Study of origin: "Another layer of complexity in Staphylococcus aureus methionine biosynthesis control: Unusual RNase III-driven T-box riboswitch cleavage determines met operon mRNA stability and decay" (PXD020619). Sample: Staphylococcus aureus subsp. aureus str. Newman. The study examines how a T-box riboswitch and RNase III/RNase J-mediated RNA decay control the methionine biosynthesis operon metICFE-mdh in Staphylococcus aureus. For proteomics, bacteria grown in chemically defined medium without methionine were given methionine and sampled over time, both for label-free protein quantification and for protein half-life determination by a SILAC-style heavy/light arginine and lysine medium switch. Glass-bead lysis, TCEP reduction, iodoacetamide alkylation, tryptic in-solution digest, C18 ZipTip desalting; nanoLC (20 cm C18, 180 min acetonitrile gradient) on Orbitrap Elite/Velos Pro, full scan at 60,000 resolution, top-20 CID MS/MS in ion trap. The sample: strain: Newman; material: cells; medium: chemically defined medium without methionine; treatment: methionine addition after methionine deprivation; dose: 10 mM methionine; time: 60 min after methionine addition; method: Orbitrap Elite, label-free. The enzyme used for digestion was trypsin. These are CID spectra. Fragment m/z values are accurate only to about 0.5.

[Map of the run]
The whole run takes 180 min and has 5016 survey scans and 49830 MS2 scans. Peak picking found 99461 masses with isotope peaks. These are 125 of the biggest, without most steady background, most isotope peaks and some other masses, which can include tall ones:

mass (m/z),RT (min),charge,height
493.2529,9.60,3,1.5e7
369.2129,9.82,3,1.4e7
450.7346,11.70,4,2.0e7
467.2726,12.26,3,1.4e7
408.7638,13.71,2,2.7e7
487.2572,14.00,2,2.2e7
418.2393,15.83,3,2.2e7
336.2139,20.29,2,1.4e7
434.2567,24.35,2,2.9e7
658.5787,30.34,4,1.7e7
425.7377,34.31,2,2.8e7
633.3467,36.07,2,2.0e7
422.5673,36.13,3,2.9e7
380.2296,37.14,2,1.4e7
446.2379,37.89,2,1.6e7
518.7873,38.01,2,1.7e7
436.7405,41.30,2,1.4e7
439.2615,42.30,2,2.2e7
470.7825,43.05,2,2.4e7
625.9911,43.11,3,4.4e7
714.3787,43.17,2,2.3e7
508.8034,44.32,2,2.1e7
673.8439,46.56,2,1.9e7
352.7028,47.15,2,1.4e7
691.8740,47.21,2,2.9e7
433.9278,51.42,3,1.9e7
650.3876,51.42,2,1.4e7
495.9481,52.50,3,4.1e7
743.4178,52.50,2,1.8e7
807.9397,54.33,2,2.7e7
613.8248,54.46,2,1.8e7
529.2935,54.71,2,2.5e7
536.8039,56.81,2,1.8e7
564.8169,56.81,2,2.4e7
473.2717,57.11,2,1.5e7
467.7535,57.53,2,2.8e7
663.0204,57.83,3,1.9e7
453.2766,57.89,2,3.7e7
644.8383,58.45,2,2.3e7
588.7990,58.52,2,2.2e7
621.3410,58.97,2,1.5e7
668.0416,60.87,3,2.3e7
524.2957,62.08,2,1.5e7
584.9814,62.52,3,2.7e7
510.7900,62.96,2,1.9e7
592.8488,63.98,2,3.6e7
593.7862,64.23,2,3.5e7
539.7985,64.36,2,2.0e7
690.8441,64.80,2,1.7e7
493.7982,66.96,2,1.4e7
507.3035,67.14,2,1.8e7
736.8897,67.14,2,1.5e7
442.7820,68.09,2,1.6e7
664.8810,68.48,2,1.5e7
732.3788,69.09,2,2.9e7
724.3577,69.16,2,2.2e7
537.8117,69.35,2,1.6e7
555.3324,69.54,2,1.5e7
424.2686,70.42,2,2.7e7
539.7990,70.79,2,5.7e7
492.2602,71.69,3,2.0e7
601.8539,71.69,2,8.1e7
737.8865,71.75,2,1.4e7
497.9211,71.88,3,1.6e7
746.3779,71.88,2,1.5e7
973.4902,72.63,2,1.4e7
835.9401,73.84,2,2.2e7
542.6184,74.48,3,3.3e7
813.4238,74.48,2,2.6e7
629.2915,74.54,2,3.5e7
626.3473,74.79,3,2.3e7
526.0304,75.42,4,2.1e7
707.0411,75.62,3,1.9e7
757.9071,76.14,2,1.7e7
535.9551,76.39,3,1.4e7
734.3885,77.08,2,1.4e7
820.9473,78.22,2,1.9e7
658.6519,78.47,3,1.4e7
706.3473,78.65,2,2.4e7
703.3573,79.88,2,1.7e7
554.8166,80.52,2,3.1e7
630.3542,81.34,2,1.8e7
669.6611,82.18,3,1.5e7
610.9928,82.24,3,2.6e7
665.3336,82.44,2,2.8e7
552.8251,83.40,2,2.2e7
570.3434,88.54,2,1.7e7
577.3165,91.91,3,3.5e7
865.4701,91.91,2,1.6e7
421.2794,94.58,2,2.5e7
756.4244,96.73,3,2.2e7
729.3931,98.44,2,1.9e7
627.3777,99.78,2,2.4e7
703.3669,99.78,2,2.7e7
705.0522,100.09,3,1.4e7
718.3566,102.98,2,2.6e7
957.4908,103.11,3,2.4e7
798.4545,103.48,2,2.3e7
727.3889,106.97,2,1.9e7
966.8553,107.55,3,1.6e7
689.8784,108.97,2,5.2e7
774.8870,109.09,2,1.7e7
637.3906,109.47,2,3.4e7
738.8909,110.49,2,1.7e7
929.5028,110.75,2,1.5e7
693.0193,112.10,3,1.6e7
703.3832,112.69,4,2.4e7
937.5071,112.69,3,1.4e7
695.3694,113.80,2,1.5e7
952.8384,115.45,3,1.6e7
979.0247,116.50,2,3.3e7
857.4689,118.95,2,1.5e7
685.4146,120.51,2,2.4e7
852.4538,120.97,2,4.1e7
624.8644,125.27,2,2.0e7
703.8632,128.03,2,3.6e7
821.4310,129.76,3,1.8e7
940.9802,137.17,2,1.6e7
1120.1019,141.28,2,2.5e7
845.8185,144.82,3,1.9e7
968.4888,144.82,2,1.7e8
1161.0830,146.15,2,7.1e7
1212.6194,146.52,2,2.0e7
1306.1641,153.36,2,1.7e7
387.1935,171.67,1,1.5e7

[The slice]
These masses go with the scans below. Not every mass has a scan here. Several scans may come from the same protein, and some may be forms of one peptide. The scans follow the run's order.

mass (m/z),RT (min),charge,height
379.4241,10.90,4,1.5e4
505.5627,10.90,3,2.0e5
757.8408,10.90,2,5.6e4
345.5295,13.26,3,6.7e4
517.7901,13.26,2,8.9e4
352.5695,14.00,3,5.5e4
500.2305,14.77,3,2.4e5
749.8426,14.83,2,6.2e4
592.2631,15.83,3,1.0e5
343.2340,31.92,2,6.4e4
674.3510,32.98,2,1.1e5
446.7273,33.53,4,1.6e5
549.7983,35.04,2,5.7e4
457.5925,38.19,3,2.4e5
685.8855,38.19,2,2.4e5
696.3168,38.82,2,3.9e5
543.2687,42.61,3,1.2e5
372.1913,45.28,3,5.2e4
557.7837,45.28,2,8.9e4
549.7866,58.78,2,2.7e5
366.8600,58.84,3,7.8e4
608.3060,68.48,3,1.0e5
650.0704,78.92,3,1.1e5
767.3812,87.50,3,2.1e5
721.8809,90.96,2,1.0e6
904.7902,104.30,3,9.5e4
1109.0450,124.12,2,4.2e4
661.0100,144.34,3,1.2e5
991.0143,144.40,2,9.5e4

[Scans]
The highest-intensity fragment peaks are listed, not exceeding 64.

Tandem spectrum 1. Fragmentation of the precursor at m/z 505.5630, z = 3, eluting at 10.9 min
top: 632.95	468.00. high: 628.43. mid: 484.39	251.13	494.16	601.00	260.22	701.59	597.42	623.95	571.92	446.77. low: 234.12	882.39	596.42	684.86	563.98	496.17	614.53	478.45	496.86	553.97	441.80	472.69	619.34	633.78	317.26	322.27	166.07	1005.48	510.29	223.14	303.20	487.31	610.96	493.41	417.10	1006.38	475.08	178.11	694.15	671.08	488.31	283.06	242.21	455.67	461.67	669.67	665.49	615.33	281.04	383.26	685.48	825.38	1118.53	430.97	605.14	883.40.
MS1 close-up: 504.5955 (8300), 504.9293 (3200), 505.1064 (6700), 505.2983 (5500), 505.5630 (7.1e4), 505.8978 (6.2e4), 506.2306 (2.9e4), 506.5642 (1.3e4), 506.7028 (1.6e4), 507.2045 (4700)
Peptide matches: {"IHASSHGC(+57.02)M(+15.99)EELK": "very high, 99%"}
Source protein: Ribonuclease J 2 (rnj2, Q99UJ7)
Marked peaks: 251.13 -> b2; 260.22 -> y2; 317.26 -> b6^2; 322.27 -> b3; 441.80 -> y7^2; 468.00 -> y12^3; 496.17 -> b5; 553.97 -> y9^2; 563.98 -> b10^2; 597.42 -> y10^2; 619.34 -> b11-H2O^2; 623.95 -> y11-H2O^2; 628.43 -> b11^2; 632.95 -> y11^2; 684.86 -> b12^2; 701.59 -> y12^2; 825.38 -> y6; 882.39 -> y7; 883.40 -> y7 M+1

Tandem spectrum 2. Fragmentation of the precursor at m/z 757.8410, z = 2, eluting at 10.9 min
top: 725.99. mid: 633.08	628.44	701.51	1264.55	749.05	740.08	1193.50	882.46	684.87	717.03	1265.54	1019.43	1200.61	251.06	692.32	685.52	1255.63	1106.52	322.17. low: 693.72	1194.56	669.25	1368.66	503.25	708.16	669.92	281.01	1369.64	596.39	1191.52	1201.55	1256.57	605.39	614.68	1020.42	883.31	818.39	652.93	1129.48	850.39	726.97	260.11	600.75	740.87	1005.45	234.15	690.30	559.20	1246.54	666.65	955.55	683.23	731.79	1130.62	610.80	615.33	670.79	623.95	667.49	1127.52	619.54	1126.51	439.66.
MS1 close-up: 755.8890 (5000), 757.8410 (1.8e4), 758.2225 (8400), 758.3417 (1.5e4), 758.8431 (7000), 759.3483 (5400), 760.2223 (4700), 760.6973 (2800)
The same neutral mass as scan 1, in a different charge state and at about the same time. The peaks in common include that scan's b2, b3, b11^2, b12^2, y2, y7 and y12^2.
Peptide matches: {"IHASSHGC(+57.02)M(+15.99)EELK": "very high, 99%"}
Source protein: Ribonuclease J 2 (rnj2, Q99UJ7)
Marked peaks: 251.06 -> b2; 260.11 -> y2; 322.17 -> b3; 605.39 -> a6; 628.44 -> b11^2; 633.08 -> y11^2 or b6; 684.87 -> b12^2; 690.30 -> b7; 701.51 -> y12^2; 749.05 -> prec-H2O^2; 850.39 -> b8; 882.46 -> y7; 883.31 -> y7 M+1; 1019.43 -> y8; 1020.42 -> y8 M+1; 1106.52 -> y9; 1126.51 -> b10; 1193.50 -> y10; 1194.56 -> y10 M+1; 1255.63 -> b11; 1256.57 -> b11 M+1; 1264.55 -> y11; 1265.54 -> y11 M+1; 1368.66 -> b12; 1369.64 -> b12 M+1

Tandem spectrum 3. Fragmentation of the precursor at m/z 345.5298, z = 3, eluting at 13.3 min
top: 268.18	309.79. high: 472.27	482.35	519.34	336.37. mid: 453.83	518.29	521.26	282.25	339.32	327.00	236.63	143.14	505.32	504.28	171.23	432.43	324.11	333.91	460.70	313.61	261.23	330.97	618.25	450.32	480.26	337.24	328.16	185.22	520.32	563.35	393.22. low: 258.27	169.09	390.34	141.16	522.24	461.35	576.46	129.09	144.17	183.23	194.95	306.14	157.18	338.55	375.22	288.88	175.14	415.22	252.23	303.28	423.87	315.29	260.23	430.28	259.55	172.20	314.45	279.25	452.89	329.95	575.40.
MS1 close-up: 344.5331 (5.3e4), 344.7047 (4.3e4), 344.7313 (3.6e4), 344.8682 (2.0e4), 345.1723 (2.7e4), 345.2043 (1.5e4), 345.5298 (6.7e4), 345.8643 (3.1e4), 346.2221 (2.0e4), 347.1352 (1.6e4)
Peptide matches: {"AGAHIIPNNK": "very high, 99%"}
Source protein: Ribonuclease J 2 (rnj2, Q99UJ7)
Marked peaks: 236.63 -> y4^2; 261.23 -> y2; 282.25 -> b6^2; 375.22 -> y3; 450.32 -> b5; 453.83 -> y8^2; 472.27 -> y4; 482.35 -> y9^2; 563.35 -> b6

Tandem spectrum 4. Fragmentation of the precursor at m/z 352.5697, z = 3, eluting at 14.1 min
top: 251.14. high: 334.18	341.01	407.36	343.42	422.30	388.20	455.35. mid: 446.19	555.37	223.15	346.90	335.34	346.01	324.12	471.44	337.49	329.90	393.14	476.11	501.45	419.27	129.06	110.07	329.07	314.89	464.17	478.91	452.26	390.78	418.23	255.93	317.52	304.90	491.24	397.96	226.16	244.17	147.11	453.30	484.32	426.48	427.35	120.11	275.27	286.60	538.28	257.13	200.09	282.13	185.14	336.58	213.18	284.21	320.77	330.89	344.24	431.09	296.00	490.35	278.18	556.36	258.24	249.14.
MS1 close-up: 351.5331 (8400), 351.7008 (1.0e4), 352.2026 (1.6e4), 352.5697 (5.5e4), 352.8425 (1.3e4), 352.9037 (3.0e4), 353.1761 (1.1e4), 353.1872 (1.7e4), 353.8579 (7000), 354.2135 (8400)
Peptide matches: {"NKLAGAILKK": "very high, 99%"}
Source protein: Phosphate acyltransferase (plsX, A6QGC9)
Marked peaks: 147.11 -> y1; 226.16 -> b2-NH3; 251.14 -> y4^2; 275.27 -> y2; 346.90 -> prec-H2O^3; 388.20 -> y3; 407.36 -> y8^2; 455.35 -> b9^2; 471.44 -> y9^2; 484.32 -> b5; 501.45 -> y4; 555.37 -> b6; 556.36 -> b6 M+1

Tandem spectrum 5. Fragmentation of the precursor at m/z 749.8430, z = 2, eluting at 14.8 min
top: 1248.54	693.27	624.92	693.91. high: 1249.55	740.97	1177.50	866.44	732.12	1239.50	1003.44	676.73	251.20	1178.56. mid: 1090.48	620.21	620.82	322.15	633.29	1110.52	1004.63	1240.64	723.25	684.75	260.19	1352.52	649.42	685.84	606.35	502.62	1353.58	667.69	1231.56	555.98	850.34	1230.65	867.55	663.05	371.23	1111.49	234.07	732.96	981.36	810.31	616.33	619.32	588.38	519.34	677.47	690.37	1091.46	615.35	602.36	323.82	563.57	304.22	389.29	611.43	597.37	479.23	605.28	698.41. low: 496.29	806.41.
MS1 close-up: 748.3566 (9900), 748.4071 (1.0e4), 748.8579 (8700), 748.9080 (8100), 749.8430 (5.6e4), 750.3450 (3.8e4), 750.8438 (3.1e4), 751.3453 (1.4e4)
Relative to scan 1, this peptide measures about 16.00 Da lighter. Shared peaks include scan 1's b2, b3, b5 and y2. Moved by the same mass, divided by the ion's charge: that scan's b10^2 to 555.98, b11^2 to 620.21, b12^2 to 676.73, y7 to 866.44, y11^2 to 624.92.
Peptide matches: {"IHASSHGC(+57.02)MEELK": "very high, 99%"}
Source protein: Ribonuclease J 2 (rnj2, Q99UJ7)
Marked peaks: 251.20 -> b2; 260.19 -> y2; 304.22 -> b3-H2O; 322.15 -> b3; 371.23 -> y3-H2O; 389.29 -> y3; 479.23 -> b5-NH3; 496.29 -> b5; 555.98 -> b10^2; 605.28 -> a6; 615.35 -> b6-H2O; 620.21 -> b11^2; 624.92 -> y11^2; 633.29 -> b6; 649.42 -> y5; 676.73 -> b12^2; 690.37 -> b7; 693.27 -> y12^2; 740.97 -> prec-H2O^2; 850.34 -> b8; 866.44 -> y7; 867.55 -> y7 M+1; 981.36 -> b9; 1003.44 -> y8; 1004.63 -> y8 M+1; 1090.48 -> y9; 1091.46 -> y9 M+1; 1110.52 -> b10; 1111.49 -> b10 M+1; 1177.50 -> y10; 1178.56 -> y10 M+1; 1230.65 -> y11-H2O; 1231.56 -> y11-NH3; 1239.50 -> b11; 1240.64 -> b11 M+1; 1248.54 -> y11; 1249.55 -> y11 M+1; 1352.52 -> b12; 1353.58 -> b12 M+1

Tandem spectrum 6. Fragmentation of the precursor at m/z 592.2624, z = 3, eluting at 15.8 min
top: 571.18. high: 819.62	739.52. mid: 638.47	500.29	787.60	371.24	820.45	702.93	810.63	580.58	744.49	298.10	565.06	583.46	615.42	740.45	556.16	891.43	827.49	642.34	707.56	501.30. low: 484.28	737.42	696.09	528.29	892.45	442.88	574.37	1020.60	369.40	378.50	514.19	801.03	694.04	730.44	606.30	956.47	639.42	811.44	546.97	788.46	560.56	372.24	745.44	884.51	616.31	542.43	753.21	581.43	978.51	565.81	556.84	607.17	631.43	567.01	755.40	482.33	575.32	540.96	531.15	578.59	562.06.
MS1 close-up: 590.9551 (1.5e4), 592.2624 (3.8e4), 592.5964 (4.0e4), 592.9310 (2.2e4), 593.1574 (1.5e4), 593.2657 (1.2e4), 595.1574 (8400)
Peptide matches: {"HC(+57.02)SEKIEM(+15.99)EDEPVR": "very high, 99%"}
Source protein: Phosphate acyltransferase (plsX, A6QGC9)
Marked peaks: 298.10 -> b2; 371.24 -> y3; 372.24 -> y3 M+1; 442.88 -> b7^2; 482.33 -> y4-H2O; 500.29 -> y4; 501.30 -> y4 M+1; 514.19 -> b4; 580.58 -> b9^2; 615.42 -> y5; 616.31 -> y5 M+1; 631.43 -> y10^2; 638.47 -> b10^2; 642.34 -> b5; 702.93 -> b11^2; 737.42 -> b6-H2O; 739.52 -> y12^2; 744.49 -> y6; 745.44 -> y6 M+1; 755.40 -> b6; 810.63 -> y13-H2O^2; 819.62 -> y13^2; 884.51 -> b7; 891.43 -> y7; 1020.60 -> y8

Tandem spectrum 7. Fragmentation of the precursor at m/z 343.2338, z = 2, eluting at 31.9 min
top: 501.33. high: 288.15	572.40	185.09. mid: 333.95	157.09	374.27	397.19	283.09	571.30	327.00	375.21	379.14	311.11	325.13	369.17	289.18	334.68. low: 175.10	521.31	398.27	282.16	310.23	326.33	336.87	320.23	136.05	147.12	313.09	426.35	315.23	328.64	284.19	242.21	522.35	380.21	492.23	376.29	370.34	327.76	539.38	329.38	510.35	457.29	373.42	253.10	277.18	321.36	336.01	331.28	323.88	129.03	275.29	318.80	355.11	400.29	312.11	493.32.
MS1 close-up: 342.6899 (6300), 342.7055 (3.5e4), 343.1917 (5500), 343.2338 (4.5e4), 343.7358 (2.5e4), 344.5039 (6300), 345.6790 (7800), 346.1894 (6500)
Peptide matches: {"LAGAILK": "very high, 98%"}
Source protein: Phosphate acyltransferase (plsX, A6QGC9)
Marked peaks: 147.12 -> y1; 157.09 -> a2; 185.09 -> b2; 313.09 -> b4; 501.33 -> y5; 521.31 -> b6-H2O; 522.35 -> b6-H2O M+1; 572.40 -> y6

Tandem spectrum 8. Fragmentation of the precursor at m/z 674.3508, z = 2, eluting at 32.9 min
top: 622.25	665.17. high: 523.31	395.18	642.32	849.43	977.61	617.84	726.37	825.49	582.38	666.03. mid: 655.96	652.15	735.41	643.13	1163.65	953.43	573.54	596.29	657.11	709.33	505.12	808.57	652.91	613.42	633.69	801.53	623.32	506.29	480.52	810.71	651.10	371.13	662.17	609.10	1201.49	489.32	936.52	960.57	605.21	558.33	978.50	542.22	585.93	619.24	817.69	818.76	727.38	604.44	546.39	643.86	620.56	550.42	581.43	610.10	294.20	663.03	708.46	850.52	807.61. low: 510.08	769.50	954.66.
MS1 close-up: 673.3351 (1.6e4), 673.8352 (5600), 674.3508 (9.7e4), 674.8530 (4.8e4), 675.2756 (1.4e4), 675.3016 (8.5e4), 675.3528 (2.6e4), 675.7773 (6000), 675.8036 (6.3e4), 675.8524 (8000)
Peptide matches: {"IAGEQNIVQTM(+15.99)K": "very high, 99%"}
Source protein: Phosphate acyltransferase (plsX, A6QGC9)
Marked peaks: 294.20 -> y2; 371.13 -> b4; 395.18 -> y3; 489.32 -> y8^2; 523.31 -> y4; 582.38 -> y10^2; 596.29 -> b6-NH3; 604.44 -> y5-H2O; 605.21 -> y5-NH3; 613.42 -> b6; 617.84 -> y11^2; 622.25 -> y5; 623.32 -> y5 M+1; 665.17 -> prec-H2O^2; 708.46 -> b7-H2O; 709.33 -> b7-NH3; 726.37 -> b7; 727.38 -> b7 M+1; 735.41 -> y6; 807.61 -> b8-H2O; 825.49 -> b8; 849.43 -> y7; 850.52 -> y7 M+1; 936.52 -> b9-NH3; 953.43 -> b9; 960.57 -> y8-NH3; 977.61 -> y8; 978.50 -> y8 M+1; 1163.65 -> y10; 1201.49 -> b11

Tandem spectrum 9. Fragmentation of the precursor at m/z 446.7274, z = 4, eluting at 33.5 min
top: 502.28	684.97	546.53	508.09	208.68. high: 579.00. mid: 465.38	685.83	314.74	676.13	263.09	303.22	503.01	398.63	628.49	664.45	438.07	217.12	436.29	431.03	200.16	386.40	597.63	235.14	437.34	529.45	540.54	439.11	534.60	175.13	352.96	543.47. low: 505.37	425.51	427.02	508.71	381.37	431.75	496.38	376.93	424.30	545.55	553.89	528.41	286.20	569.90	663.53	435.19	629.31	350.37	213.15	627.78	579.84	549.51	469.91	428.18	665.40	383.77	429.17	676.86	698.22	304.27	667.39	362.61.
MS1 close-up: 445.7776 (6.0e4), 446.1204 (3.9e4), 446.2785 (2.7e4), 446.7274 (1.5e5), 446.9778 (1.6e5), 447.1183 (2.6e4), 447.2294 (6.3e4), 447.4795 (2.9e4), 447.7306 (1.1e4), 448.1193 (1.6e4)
Peptide matches: {"FDQSLHGHYAPDIKR": "moderate, 70%", "FDQSLHGHYAPDLKR": "very low, 30%"}
Mass alone cannot separate the I and L versions.
Source protein: Ribonuclease J 2 (rnj2, Q99UJ7)
Marked peaks for the leading candidate: 175.13 -> y1; 208.68 -> y3^2; 235.14 -> a2; 263.09 -> b2; 303.22 -> y2; 314.74 -> y5^2; 398.63 -> y10^3; 436.29 -> y11^3; 465.38 -> y12^3; 508.09 -> y13^3; 546.53 -> y14^3; 579.00 -> b10^2; 628.49 -> y5; 629.31 -> y5 M+1; 684.97 -> b12^2

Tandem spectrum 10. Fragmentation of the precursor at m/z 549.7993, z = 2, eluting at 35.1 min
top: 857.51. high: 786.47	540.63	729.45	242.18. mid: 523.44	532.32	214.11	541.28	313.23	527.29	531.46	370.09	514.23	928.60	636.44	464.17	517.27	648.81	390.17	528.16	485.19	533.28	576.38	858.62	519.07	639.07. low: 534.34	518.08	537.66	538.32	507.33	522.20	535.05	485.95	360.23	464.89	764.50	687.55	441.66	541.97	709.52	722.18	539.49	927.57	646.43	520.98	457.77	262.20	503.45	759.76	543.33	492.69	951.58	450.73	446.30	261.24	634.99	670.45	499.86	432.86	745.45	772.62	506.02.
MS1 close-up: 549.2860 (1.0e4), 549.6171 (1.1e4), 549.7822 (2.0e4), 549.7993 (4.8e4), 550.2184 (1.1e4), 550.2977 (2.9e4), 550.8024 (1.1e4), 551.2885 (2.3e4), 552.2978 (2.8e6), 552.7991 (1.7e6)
Peptide matches: {"(+57.02)-IAAGPEIQSR": "high, 85%"}
Source protein: Ribonuclease J 2 (rnj2, Q99UJ7)
Marked peaks: 214.11 -> a2; 242.18 -> b2; 262.20 -> y2; 313.23 -> b3; 370.09 -> b4; 390.17 -> y3; 503.45 -> y4; 540.63 -> prec-H2O^2; 709.52 -> b7; 729.45 -> y6; 786.47 -> y7; 857.51 -> y8; 858.62 -> y8 M+1; 928.60 -> y9

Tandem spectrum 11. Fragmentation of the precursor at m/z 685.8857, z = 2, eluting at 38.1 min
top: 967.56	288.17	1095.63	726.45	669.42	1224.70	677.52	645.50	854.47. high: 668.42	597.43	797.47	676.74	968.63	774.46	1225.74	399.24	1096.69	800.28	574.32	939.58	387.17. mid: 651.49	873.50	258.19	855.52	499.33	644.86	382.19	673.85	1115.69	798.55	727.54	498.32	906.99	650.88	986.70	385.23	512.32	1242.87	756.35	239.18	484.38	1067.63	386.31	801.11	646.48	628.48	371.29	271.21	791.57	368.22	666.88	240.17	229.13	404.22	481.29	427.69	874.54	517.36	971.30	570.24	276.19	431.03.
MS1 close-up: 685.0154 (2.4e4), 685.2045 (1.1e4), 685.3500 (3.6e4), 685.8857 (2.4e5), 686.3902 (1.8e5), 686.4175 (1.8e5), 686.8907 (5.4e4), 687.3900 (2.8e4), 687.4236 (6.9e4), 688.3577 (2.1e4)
Peptide matches: {"VREIVEAGLQEK": "very high, 99%"}
Source protein: Ribonuclease J 2 (rnj2, Q99UJ7)
Marked peaks: 239.18 -> b2-NH3; 258.19 -> y2-H2O; 276.19 -> y2; 368.22 -> b3-NH3; 385.23 -> b3; 387.17 -> y3-NH3; 399.24 -> b7^2; 404.22 -> y3; 481.29 -> b4-NH3; 498.32 -> b4; 499.33 -> y4-H2O; 517.36 -> y4; 574.32 -> y5; 597.43 -> b5; 645.50 -> y6; 646.48 -> y6 M+1; 676.74 -> prec-H2O^2; 726.45 -> b6; 727.54 -> b6 M+1; 774.46 -> y7; 797.47 -> b7; 798.55 -> b7 M+1; 854.47 -> b8; 873.50 -> y8; 874.54 -> y8 M+1; 939.58 -> a9; 967.56 -> b9; 968.63 -> b9 M+1; 986.70 -> y9; 1067.63 -> a10; 1095.63 -> b10; 1096.69 -> b10 M+1; 1115.69 -> y10; 1224.70 -> b11; 1225.74 -> b11 M+1

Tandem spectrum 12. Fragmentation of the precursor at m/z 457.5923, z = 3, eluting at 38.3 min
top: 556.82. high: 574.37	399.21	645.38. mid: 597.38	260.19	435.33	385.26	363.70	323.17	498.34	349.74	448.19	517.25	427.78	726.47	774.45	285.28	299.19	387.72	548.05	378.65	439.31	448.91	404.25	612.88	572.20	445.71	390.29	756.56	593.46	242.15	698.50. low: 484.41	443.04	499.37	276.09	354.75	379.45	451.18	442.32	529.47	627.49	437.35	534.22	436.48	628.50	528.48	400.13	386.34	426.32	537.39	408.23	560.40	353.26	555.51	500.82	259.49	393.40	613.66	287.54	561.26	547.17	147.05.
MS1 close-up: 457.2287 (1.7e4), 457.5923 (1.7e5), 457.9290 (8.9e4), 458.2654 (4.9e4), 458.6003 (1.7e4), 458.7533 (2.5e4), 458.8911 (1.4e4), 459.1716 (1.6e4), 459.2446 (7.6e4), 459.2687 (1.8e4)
The same neutral mass as scan 11, at another charge and at about the same time. The peaks in common include that scan's b6, b7^2, y2, y3, y4, y5, y6 and y7.
Peptide matches: {"VREIVEAGLQEK": "very high, 99%"}
Source protein: Ribonuclease J 2 (rnj2, Q99UJ7)
Marked peaks: 147.05 -> y1; 276.09 -> y2; 299.19 -> b5^2; 323.17 -> y6^2; 363.70 -> b6^2; 385.26 -> b3; 386.34 -> b3 M+1; 387.72 -> y7^2; 399.21 -> b7^2; 404.25 -> y3; 427.78 -> b8^2; 437.35 -> y8^2; 484.41 -> b9^2; 498.34 -> b4; 517.25 -> y4; 574.37 -> y5; 597.38 -> b5; 612.88 -> b11^2; 645.38 -> y6; 726.47 -> b6; 774.45 -> y7

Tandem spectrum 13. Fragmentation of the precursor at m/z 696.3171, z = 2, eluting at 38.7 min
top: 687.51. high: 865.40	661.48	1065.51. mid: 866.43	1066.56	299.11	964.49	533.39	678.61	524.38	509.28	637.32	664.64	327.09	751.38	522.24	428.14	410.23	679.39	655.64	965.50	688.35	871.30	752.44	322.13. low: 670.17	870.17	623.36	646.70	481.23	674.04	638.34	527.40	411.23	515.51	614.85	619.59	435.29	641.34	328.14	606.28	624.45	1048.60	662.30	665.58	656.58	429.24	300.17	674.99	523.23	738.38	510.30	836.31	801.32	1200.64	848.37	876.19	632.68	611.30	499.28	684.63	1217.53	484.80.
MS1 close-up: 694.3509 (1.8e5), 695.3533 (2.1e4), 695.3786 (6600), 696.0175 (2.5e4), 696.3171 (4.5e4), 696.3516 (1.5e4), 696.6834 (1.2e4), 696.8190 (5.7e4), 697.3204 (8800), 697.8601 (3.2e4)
Peptide matches: {"YYTVNNDSIM(+15.99)R": "very high, 99%"}
Source protein: Ribonuclease J 2 (rnj2, Q99UJ7)
Marked peaks: 299.11 -> a2; 322.13 -> y2; 327.09 -> b2; 410.23 -> b3-H2O; 411.23 -> b3-H2O M+1; 428.14 -> b3; 429.24 -> b3 M+1; 435.29 -> y3; 499.28 -> a4; 509.28 -> b4-H2O; 510.30 -> b4-H2O M+1; 522.24 -> y4; 523.23 -> y4 M+1; 524.38 -> y9-H2O^2; 527.40 -> b4; 533.39 -> y9^2; 614.85 -> y10^2; 623.36 -> b5-H2O; 637.32 -> y5; 638.34 -> y5 M+1; 641.34 -> b5; 687.51 -> prec-H2O^2; 738.38 -> b6-NH3; 751.38 -> y6; 752.44 -> y6 M+1; 848.37 -> y7-NH3; 865.40 -> y7; 866.43 -> y7 M+1; 964.49 -> y8; 965.50 -> y8 M+1; 1065.51 -> y9; 1066.56 -> y9 M+1; 1200.64 -> b10-NH3; 1217.53 -> b10

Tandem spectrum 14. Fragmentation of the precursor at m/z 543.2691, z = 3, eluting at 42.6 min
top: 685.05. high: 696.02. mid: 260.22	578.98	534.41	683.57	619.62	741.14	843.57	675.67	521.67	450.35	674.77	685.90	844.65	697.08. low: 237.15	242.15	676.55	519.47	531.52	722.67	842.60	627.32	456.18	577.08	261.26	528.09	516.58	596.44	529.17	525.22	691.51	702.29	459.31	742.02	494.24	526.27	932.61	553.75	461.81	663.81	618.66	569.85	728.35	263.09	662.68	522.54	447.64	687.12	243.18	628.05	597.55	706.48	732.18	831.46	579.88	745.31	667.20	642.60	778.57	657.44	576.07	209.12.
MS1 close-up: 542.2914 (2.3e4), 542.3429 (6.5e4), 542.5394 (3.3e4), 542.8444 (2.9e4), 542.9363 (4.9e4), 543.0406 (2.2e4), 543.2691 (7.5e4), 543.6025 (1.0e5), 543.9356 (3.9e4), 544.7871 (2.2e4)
Peptide matches: {"FDQSLHGHYAPDIK": "moderate, 70%", "FDQSLHGHYAPDLK": "very low, 30%"}
Mass alone cannot separate the I and L versions.
Source protein: Ribonuclease J 2 (rnj2, Q99UJ7)
Marked peaks for the leading candidate: 242.15 -> y2-H2O; 260.22 -> y2; 263.09 -> b2; 461.81 -> b8^2; 519.47 -> y9^2; 525.22 -> y5-H2O; 534.41 -> b9-H2O^2; 578.98 -> b10^2; 619.62 -> y11^2; 627.32 -> b11^2; 674.77 -> y12-H2O^2 or y12-NH3^2; 675.67 -> b12-H2O^2; 683.57 -> y12^2; 685.05 -> b12^2; 728.35 -> b6; 741.14 -> y13^2 or b13^2; 843.57 -> y7; 844.65 -> y7 M+1

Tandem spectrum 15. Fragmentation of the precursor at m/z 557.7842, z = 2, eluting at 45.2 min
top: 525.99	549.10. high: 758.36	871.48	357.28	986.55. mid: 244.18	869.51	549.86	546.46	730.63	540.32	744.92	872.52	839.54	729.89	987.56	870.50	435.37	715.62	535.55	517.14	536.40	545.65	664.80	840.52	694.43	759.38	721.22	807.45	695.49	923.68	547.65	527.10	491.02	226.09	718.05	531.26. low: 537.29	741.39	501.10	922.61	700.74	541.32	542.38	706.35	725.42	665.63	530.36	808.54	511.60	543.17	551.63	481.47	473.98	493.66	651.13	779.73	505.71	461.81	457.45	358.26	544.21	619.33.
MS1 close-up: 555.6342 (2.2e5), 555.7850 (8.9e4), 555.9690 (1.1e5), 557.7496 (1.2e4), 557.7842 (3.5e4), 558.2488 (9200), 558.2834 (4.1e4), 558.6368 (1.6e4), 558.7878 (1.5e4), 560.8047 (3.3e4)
Peptide matches: {"KM(+15.99)GYFDIPK": "high, 95%"}
Source protein: Ribonuclease J 2 (rnj2, Q99UJ7)
Marked peaks: 244.18 -> y2; 357.28 -> y3; 358.26 -> y3 M+1; 549.10 -> prec-H2O^2; 619.33 -> y5; 741.39 -> b6-NH3; 758.36 -> b6; 759.38 -> b6 M+1; 839.54 -> y7; 840.52 -> y7 M+1; 871.48 -> b7; 872.52 -> b7 M+1; 986.55 -> y8; 987.56 -> y8 M+1

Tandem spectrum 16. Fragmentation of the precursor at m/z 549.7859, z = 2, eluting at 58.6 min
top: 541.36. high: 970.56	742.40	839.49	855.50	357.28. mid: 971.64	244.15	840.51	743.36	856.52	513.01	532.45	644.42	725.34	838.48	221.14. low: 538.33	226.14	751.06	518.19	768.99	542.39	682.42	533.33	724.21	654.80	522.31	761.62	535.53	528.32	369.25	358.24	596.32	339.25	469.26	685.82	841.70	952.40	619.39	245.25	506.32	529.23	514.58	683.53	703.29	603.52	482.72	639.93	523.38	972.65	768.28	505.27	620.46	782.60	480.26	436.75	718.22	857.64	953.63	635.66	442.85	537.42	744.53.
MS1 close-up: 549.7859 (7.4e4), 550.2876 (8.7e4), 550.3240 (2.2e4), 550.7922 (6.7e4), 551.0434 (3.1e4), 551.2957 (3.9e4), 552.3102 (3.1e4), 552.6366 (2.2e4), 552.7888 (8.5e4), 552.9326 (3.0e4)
Relative to scan 15, the neutral mass is about 16.00 Da lighter. The peaks in common include scan 15's y2, y3, y5 and y7. Moved by the same mass: that scan's b6 to 742.40, b7 to 855.50, y8 to 970.56.
Peptide matches: {"KMGYFDIPK": "very high, 99%"}
Source protein: Ribonuclease J 2 (rnj2, Q99UJ7)
Marked peaks: 244.15 -> y2; 357.28 -> y3; 358.24 -> y3 M+1; 480.26 -> b4; 619.39 -> y5; 725.34 -> b6-NH3; 742.40 -> b6; 743.36 -> b6 M+1; 838.48 -> b7-NH3; 839.49 -> y7; 840.51 -> y7 M+1; 855.50 -> b7; 856.52 -> b7 M+1; 970.56 -> y8; 971.64 -> y8 M+1

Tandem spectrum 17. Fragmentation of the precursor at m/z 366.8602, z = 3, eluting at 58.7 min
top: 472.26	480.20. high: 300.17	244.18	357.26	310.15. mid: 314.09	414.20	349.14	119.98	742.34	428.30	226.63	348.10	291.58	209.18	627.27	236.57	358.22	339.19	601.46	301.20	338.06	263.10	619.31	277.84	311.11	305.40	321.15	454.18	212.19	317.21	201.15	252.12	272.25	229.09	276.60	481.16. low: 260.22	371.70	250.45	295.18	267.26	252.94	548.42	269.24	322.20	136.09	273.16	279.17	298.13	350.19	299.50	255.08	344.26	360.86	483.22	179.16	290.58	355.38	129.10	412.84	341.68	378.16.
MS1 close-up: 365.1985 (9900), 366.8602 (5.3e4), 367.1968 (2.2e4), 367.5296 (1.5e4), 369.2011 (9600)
The same neutral mass as scan 16, in a different charge state and at about the same time. Recurring here: scan 16's b4, b6, y2, y3 and y5.
Peptide matches: {"KMGYFDIPK": "very high, 99%"}
Source protein: Ribonuclease J 2 (rnj2, Q99UJ7)
Marked peaks: 119.98 -> immonium F; 129.10 -> y1-H2O; 136.09 -> immonium Y; 236.57 -> y4^2; 244.18 -> y2; 260.22 -> b2; 300.17 -> b3-NH3; 310.15 -> y5^2; 314.09 -> b5^2; 317.21 -> b3; 339.19 -> y3-H2O; 357.26 -> y3; 358.22 -> y3 M+1; 371.70 -> b6^2; 428.30 -> b7^2; 472.26 -> y4; 480.20 -> b4; 481.16 -> b4 M+1; 619.31 -> y5; 627.27 -> b5; 742.34 -> b6

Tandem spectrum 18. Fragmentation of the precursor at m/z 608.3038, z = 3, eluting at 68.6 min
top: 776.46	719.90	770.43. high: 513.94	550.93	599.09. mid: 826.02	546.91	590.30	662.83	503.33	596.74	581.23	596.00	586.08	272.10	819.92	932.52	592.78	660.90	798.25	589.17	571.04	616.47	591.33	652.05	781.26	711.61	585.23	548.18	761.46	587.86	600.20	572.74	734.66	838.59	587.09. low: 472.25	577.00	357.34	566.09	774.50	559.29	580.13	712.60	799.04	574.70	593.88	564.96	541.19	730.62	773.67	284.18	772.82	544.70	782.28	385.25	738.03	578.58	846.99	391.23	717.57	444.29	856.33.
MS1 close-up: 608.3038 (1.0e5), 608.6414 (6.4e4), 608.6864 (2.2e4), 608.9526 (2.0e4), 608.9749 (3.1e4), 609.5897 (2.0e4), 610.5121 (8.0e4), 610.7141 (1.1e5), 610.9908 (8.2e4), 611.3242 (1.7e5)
Peptide matches: {"GDVINYNGKDMILNEK": "very high, 99%"}
Source protein: Ribonuclease J 2 (rnj2, Q99UJ7)
Marked peaks: 272.10 -> b3; 385.25 -> b4; 503.33 -> y4; 581.23 -> y10^2; 616.47 -> y5; 662.83 -> y11^2; 719.90 -> y12^2; 776.46 -> b7 or y13^2; 826.02 -> y14^2

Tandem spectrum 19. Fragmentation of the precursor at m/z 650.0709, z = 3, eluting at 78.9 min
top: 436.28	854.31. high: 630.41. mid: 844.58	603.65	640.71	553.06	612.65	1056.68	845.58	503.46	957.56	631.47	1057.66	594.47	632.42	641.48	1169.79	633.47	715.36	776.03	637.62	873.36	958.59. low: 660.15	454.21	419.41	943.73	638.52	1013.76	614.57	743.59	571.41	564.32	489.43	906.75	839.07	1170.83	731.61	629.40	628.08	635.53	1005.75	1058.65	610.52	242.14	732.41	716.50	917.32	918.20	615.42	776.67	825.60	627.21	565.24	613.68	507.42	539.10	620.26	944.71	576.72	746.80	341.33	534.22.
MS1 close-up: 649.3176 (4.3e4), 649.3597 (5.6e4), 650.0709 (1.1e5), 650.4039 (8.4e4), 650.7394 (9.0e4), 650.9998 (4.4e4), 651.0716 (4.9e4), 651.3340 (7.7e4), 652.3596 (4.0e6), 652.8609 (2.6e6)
Peptide matches: {"IKGVARPALVVTLPTIDGK": "very high, 99%"}
Source protein: Phosphate acyltransferase (plsX, A6QGC9)
Marked peaks: 242.14 -> b2; 503.46 -> b10^2; 553.06 -> b11^2; 603.65 -> b12^2; 612.65 -> y18^3; 630.41 -> y6; 631.47 -> y6 M+1; 660.15 -> b13^2; 776.03 -> y15^2; 825.60 -> y16^2; 844.58 -> y8; 845.58 -> y8 M+1; 854.31 -> y17^2; 906.75 -> b9; 1005.75 -> b10

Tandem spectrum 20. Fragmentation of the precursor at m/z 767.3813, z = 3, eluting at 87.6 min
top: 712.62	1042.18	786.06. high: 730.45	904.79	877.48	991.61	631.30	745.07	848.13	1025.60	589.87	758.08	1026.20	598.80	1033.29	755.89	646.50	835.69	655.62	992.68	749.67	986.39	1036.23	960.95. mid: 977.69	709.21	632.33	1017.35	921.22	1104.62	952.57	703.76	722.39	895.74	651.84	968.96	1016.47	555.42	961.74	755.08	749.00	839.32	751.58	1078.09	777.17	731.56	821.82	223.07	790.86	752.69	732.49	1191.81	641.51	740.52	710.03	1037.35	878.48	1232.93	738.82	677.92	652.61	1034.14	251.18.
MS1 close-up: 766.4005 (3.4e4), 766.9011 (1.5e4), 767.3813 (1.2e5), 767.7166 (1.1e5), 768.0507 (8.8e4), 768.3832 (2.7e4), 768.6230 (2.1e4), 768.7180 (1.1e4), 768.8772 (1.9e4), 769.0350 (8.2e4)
Peptide matches: {"SYELLNHDHSLNFVGNIEAK": "very high, 99%"}
Source protein: Phosphate acyltransferase (plsX, A6QGC9)
Marked peaks: 223.07 -> a2; 251.18 -> b2; 555.42 -> b9^2; 589.87 -> b10-H2O^2; 598.80 -> b10^2; 631.30 -> y6; 632.33 -> y6 M+1; 655.62 -> b11^2; 712.62 -> b12^2; 722.39 -> y13^2; 730.45 -> y7; 731.56 -> y7 M+1; 786.06 -> b13^2; 790.86 -> y14^2; 835.69 -> b14^2; 848.13 -> y15^2; 877.48 -> y8; 878.48 -> y8 M+1; 904.79 -> y16^2; 921.22 -> b16^2; 960.95 -> y17^2; 977.69 -> b17^2; 991.61 -> y9; 992.68 -> y9 M+1; 1025.60 -> y18^2; 1033.29 -> b18-H2O^2; 1042.18 -> b18^2; 1104.62 -> y10; 1191.81 -> y11

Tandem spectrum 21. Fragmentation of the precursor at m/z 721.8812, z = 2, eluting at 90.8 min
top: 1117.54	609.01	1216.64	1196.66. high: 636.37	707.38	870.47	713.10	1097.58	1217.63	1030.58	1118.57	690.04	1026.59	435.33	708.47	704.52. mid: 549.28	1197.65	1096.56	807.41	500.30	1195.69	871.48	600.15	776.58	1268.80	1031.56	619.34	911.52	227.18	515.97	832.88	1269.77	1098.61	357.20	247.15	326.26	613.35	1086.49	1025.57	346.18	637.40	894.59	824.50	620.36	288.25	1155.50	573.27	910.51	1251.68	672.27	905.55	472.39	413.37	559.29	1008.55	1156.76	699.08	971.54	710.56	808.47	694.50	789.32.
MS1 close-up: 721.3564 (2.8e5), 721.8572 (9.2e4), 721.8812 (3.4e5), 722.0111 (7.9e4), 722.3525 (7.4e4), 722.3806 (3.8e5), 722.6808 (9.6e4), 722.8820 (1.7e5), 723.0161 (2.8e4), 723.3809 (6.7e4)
Peptide matches: {"LIVSC(+57.02)YASNFIR": "high, 90%"}
Source protein: Ribonuclease J 2 (rnj2, Q99UJ7)
Marked peaks: 227.18 -> b2; 288.25 -> y2; 326.26 -> b3; 413.37 -> b4; 435.33 -> y3; 515.97 -> y8^2; 549.28 -> y4; 559.29 -> y9^2; 573.27 -> b5; 609.01 -> y10^2; 619.34 -> y5-NH3; 636.37 -> y5; 637.40 -> y5 M+1; 707.38 -> y6; 708.47 -> y6 M+1; 713.10 -> prec-H2O^2; 789.32 -> b7-H2O; 807.41 -> b7; 808.47 -> b7 M+1; 870.47 -> y7; 871.48 -> y7 M+1; 894.59 -> b8; 1008.55 -> b9; 1030.58 -> y8; 1031.56 -> y8 M+1; 1117.54 -> y9; 1118.57 -> y9 M+1; 1155.50 -> b10; 1216.64 -> y10; 1217.63 -> y10 M+1; 1251.68 -> b11-NH3; 1268.80 -> b11; 1269.77 -> b11 M+1

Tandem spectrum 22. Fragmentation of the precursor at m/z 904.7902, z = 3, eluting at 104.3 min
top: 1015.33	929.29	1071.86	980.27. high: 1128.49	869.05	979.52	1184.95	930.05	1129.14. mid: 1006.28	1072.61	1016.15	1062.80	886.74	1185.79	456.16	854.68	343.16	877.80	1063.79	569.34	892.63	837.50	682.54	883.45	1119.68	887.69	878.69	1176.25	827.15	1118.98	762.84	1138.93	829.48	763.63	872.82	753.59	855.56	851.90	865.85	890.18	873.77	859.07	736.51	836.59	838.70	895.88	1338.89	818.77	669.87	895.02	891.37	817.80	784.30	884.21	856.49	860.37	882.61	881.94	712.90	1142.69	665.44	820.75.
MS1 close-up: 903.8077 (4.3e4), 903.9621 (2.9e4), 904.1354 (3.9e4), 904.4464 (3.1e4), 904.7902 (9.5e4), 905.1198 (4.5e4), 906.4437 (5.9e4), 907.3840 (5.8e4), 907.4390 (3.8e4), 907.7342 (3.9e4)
Peptide matches: {"NEVIIIATGM(+15.99)QGEPVEALSQMAQHK via the M+2 peak": "low, 60%", "NEVIIIATGM(+15.99)Q(+0.98)GEPVEALSQMAQHK via the M+1 peak": "very low, 25%"}
The 1 Da shift has two readings: isotope or deamidation.
Source protein: Ribonuclease J 2 (rnj2, Q99UJ7)
Marked peaks for the leading candidate: 343.16 -> b3; 456.16 -> b4; 569.34 -> b5; 665.44 -> b6-NH3; 669.87 -> y12^2; 682.54 -> b6; 736.51 -> b7-NH3; 753.59 -> b7; 762.84 -> y14^2; 827.15 -> y15^2; 829.48 -> y7; 836.59 -> b8-H2O; 837.50 -> b8-NH3; 854.68 -> b8; 855.56 -> b8 M+1; 883.45 -> a9; 929.29 -> y17^2; 979.52 -> y18^2; 1015.33 -> y19^2; 1071.86 -> y20^2; 1128.49 -> y21^2; 1142.69 -> y10; 1184.95 -> y22^2; 1338.89 -> y12

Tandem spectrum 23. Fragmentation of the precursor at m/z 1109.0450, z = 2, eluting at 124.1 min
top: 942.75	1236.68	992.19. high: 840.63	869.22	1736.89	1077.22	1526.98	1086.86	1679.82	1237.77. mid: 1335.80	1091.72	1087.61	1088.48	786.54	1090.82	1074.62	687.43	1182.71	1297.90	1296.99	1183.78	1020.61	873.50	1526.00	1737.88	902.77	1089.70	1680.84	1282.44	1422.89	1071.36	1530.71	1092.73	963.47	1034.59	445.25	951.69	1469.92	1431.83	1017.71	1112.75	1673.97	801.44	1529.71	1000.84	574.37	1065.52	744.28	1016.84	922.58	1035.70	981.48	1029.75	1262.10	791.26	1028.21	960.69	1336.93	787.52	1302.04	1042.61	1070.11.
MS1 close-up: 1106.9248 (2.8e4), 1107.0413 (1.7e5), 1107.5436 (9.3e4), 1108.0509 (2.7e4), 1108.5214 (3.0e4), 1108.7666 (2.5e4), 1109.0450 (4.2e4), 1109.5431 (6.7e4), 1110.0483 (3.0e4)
Peptide matches: {"LAIDMM(+15.99)GGDN(+0.98)APDIVLEAVQK": "low, 40%", "LAIDM(+15.99)MGGDN(+0.98)APDIVLEAVQK": "very low, 20%"}
The peaks do not settle the modification site.
Source protein: Phosphate acyltransferase (plsX, A6QGC9), if the peptide is right
Marked peaks for the leading candidate: 445.25 -> y4; 574.37 -> y5; 687.43 -> y6; 786.54 -> y7; 787.52 -> y7 M+1; 960.69 -> y18^2; 1182.71 -> y11; 1297.90 -> y12; 1469.92 -> y14; 1530.71 -> b15; 1673.97 -> y16

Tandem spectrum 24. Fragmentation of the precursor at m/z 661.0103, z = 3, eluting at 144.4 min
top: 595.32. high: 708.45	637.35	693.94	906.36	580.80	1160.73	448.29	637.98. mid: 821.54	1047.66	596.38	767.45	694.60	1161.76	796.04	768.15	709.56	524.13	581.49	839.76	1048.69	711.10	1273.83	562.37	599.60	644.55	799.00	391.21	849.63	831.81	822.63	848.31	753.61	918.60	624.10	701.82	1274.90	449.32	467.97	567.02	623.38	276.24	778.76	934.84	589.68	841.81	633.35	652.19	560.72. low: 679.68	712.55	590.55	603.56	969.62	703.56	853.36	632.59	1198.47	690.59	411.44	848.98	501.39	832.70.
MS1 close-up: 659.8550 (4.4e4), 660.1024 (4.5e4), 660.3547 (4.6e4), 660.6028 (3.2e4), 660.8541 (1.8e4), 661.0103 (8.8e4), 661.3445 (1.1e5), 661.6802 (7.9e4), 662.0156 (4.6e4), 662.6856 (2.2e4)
Peptide matches: {"AVEDFKDLEIILFGDEK": "very high, 99%"}
Source protein: Phosphate acyltransferase (plsX, A6QGC9)
Marked peaks: 276.24 -> y2; 391.21 -> y3; 411.44 -> y7^2; 448.29 -> y4; 449.32 -> y4 M+1; 467.97 -> y8^2; 562.37 -> b5; 580.80 -> b10^2; 595.32 -> y5; 596.38 -> y5 M+1; 637.35 -> b11^2; 693.94 -> b12^2; 708.45 -> y6; 709.56 -> y6 M+1; 767.45 -> b13^2; 796.04 -> b14^2; 821.54 -> y7; 822.63 -> y7 M+1; 906.36 -> y15^2; 918.60 -> b8; 1047.66 -> b9; 1048.69 -> b9 M+1; 1160.73 -> b10; 1161.76 -> b10 M+1; 1273.83 -> b11; 1274.90 -> b11 M+1

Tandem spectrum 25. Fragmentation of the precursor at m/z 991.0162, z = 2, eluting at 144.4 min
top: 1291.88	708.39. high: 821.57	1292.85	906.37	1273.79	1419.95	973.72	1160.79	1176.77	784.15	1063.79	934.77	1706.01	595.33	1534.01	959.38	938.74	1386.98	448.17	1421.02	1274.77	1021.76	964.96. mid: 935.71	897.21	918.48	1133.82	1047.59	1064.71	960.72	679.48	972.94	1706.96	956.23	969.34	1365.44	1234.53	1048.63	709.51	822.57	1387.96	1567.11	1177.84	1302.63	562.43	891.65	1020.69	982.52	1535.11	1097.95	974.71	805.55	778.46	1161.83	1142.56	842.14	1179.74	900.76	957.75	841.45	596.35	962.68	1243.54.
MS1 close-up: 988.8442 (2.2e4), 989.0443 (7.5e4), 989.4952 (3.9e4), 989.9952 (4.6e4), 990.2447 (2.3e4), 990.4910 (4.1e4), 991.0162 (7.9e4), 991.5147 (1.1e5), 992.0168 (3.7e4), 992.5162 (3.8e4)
The same neutral mass as scan 24, in a different charge state and at about the same time. The peaks in common include scan 24's b9, b10, b11, y4, y5, y6, y7 and y15^2.
Peptide matches: {"AVEDFKDLEIILFGDEK": "very high, 99%"}
Source protein: Phosphate acyltransferase (plsX, A6QGC9)
Marked peaks: 448.17 -> y4; 562.43 -> b5; 595.33 -> y5; 596.35 -> y5 M+1; 708.39 -> y6; 709.51 -> y6 M+1; 784.15 -> y13^2; 805.55 -> b7; 821.57 -> y7; 822.57 -> y7 M+1; 906.37 -> y15^2; 918.48 -> b8; 934.77 -> y8; 935.71 -> y8 M+1; 1047.59 -> b9; 1048.63 -> b9 M+1; 1063.79 -> y9; 1064.71 -> y9 M+1; 1160.79 -> b10; 1161.83 -> b10 M+1; 1176.77 -> y10; 1177.84 -> y10 M+1; 1273.79 -> b11; 1274.77 -> b11 M+1; 1291.88 -> y11; 1292.85 -> y11 M+1; 1386.98 -> b12; 1387.96 -> b12 M+1; 1419.95 -> y12; 1421.02 -> y12 M+1; 1534.01 -> b13; 1535.11 -> b13 M+1; 1567.11 -> y13; 1706.01 -> b15; 1706.96 -> b15 M+1

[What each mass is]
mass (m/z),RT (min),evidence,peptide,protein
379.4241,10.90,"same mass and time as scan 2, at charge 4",IHASSHGC(+57.02)M(+15.99)EELK,rnj2
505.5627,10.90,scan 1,IHASSHGC(+57.02)M(+15.99)EELK,rnj2
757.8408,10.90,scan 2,IHASSHGC(+57.02)M(+15.99)EELK,rnj2
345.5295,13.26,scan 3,AGAHIIPNNK,rnj2
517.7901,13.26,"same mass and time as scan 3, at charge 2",AGAHIIPNNK,rnj2
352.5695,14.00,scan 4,NKLAGAILKK,plsX
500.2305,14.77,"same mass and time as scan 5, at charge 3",IHASSHGC(+57.02)MEELK,rnj2
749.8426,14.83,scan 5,IHASSHGC(+57.02)MEELK,rnj2
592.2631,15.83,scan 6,HC(+57.02)SEKIEM(+15.99)EDEPVR,plsX
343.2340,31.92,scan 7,LAGAILK,plsX
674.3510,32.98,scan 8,IAGEQNIVQTM(+15.99)K,plsX
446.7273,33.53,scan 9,FDQSLHGHYAPDIKR (I or L uncertain),rnj2
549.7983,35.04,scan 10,(+57.02)-IAAGPEIQSR,rnj2
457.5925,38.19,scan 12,VREIVEAGLQEK,rnj2
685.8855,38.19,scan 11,VREIVEAGLQEK,rnj2
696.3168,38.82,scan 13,YYTVNNDSIM(+15.99)R,rnj2
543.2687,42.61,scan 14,FDQSLHGHYAPDIK (I or L uncertain),rnj2
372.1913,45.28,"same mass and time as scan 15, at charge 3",KM(+15.99)GYFDIPK,rnj2
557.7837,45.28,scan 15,KM(+15.99)GYFDIPK,rnj2
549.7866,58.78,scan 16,KMGYFDIPK,rnj2
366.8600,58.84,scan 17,KMGYFDIPK,rnj2
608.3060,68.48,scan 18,GDVINYNGKDMILNEK,rnj2
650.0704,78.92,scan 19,IKGVARPALVVTLPTIDGK,plsX
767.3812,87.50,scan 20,SYELLNHDHSLNFVGNIEAK,plsX
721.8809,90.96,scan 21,LIVSC(+57.02)YASNFIR,rnj2
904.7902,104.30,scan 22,NEVIIIATGM(+15.99)QGEPVEALSQMAQHK via the M+2 peak (uncertain),rnj2
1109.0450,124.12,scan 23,LAIDMM(+15.99)GGDN(+0.98)APDIVLEAVQK (only a guess),"plsX, if the peptide is right"
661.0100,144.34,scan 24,AVEDFKDLEIILFGDEK,plsX
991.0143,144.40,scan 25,AVEDFKDLEIILFGDEK,plsX

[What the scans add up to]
- Scans 1, 2, 3, 5, 9, 10, 11, 12, 13, 14, 15, 16, 17, 18, 21 and 22: 11 peptides of Ribonuclease J 2 (rnj2, Q99UJ7). These scans cover residues 121-131, 169-183, 229-240, 271-279, 294-318, 354-363, 365-377, 421-436, 482-491 and 510-521 of its 557 residues.
- Scans 4, 6, 7, 8, 19, 20, 24 and 25: 7 peptides of Phosphate acyltransferase (plsX, A6QGC9). These scans cover residues 25-41, 54-67, 112-130, 189-208, 253-262 and 309-320 of its 328 residues. Scan 23 may belong here too.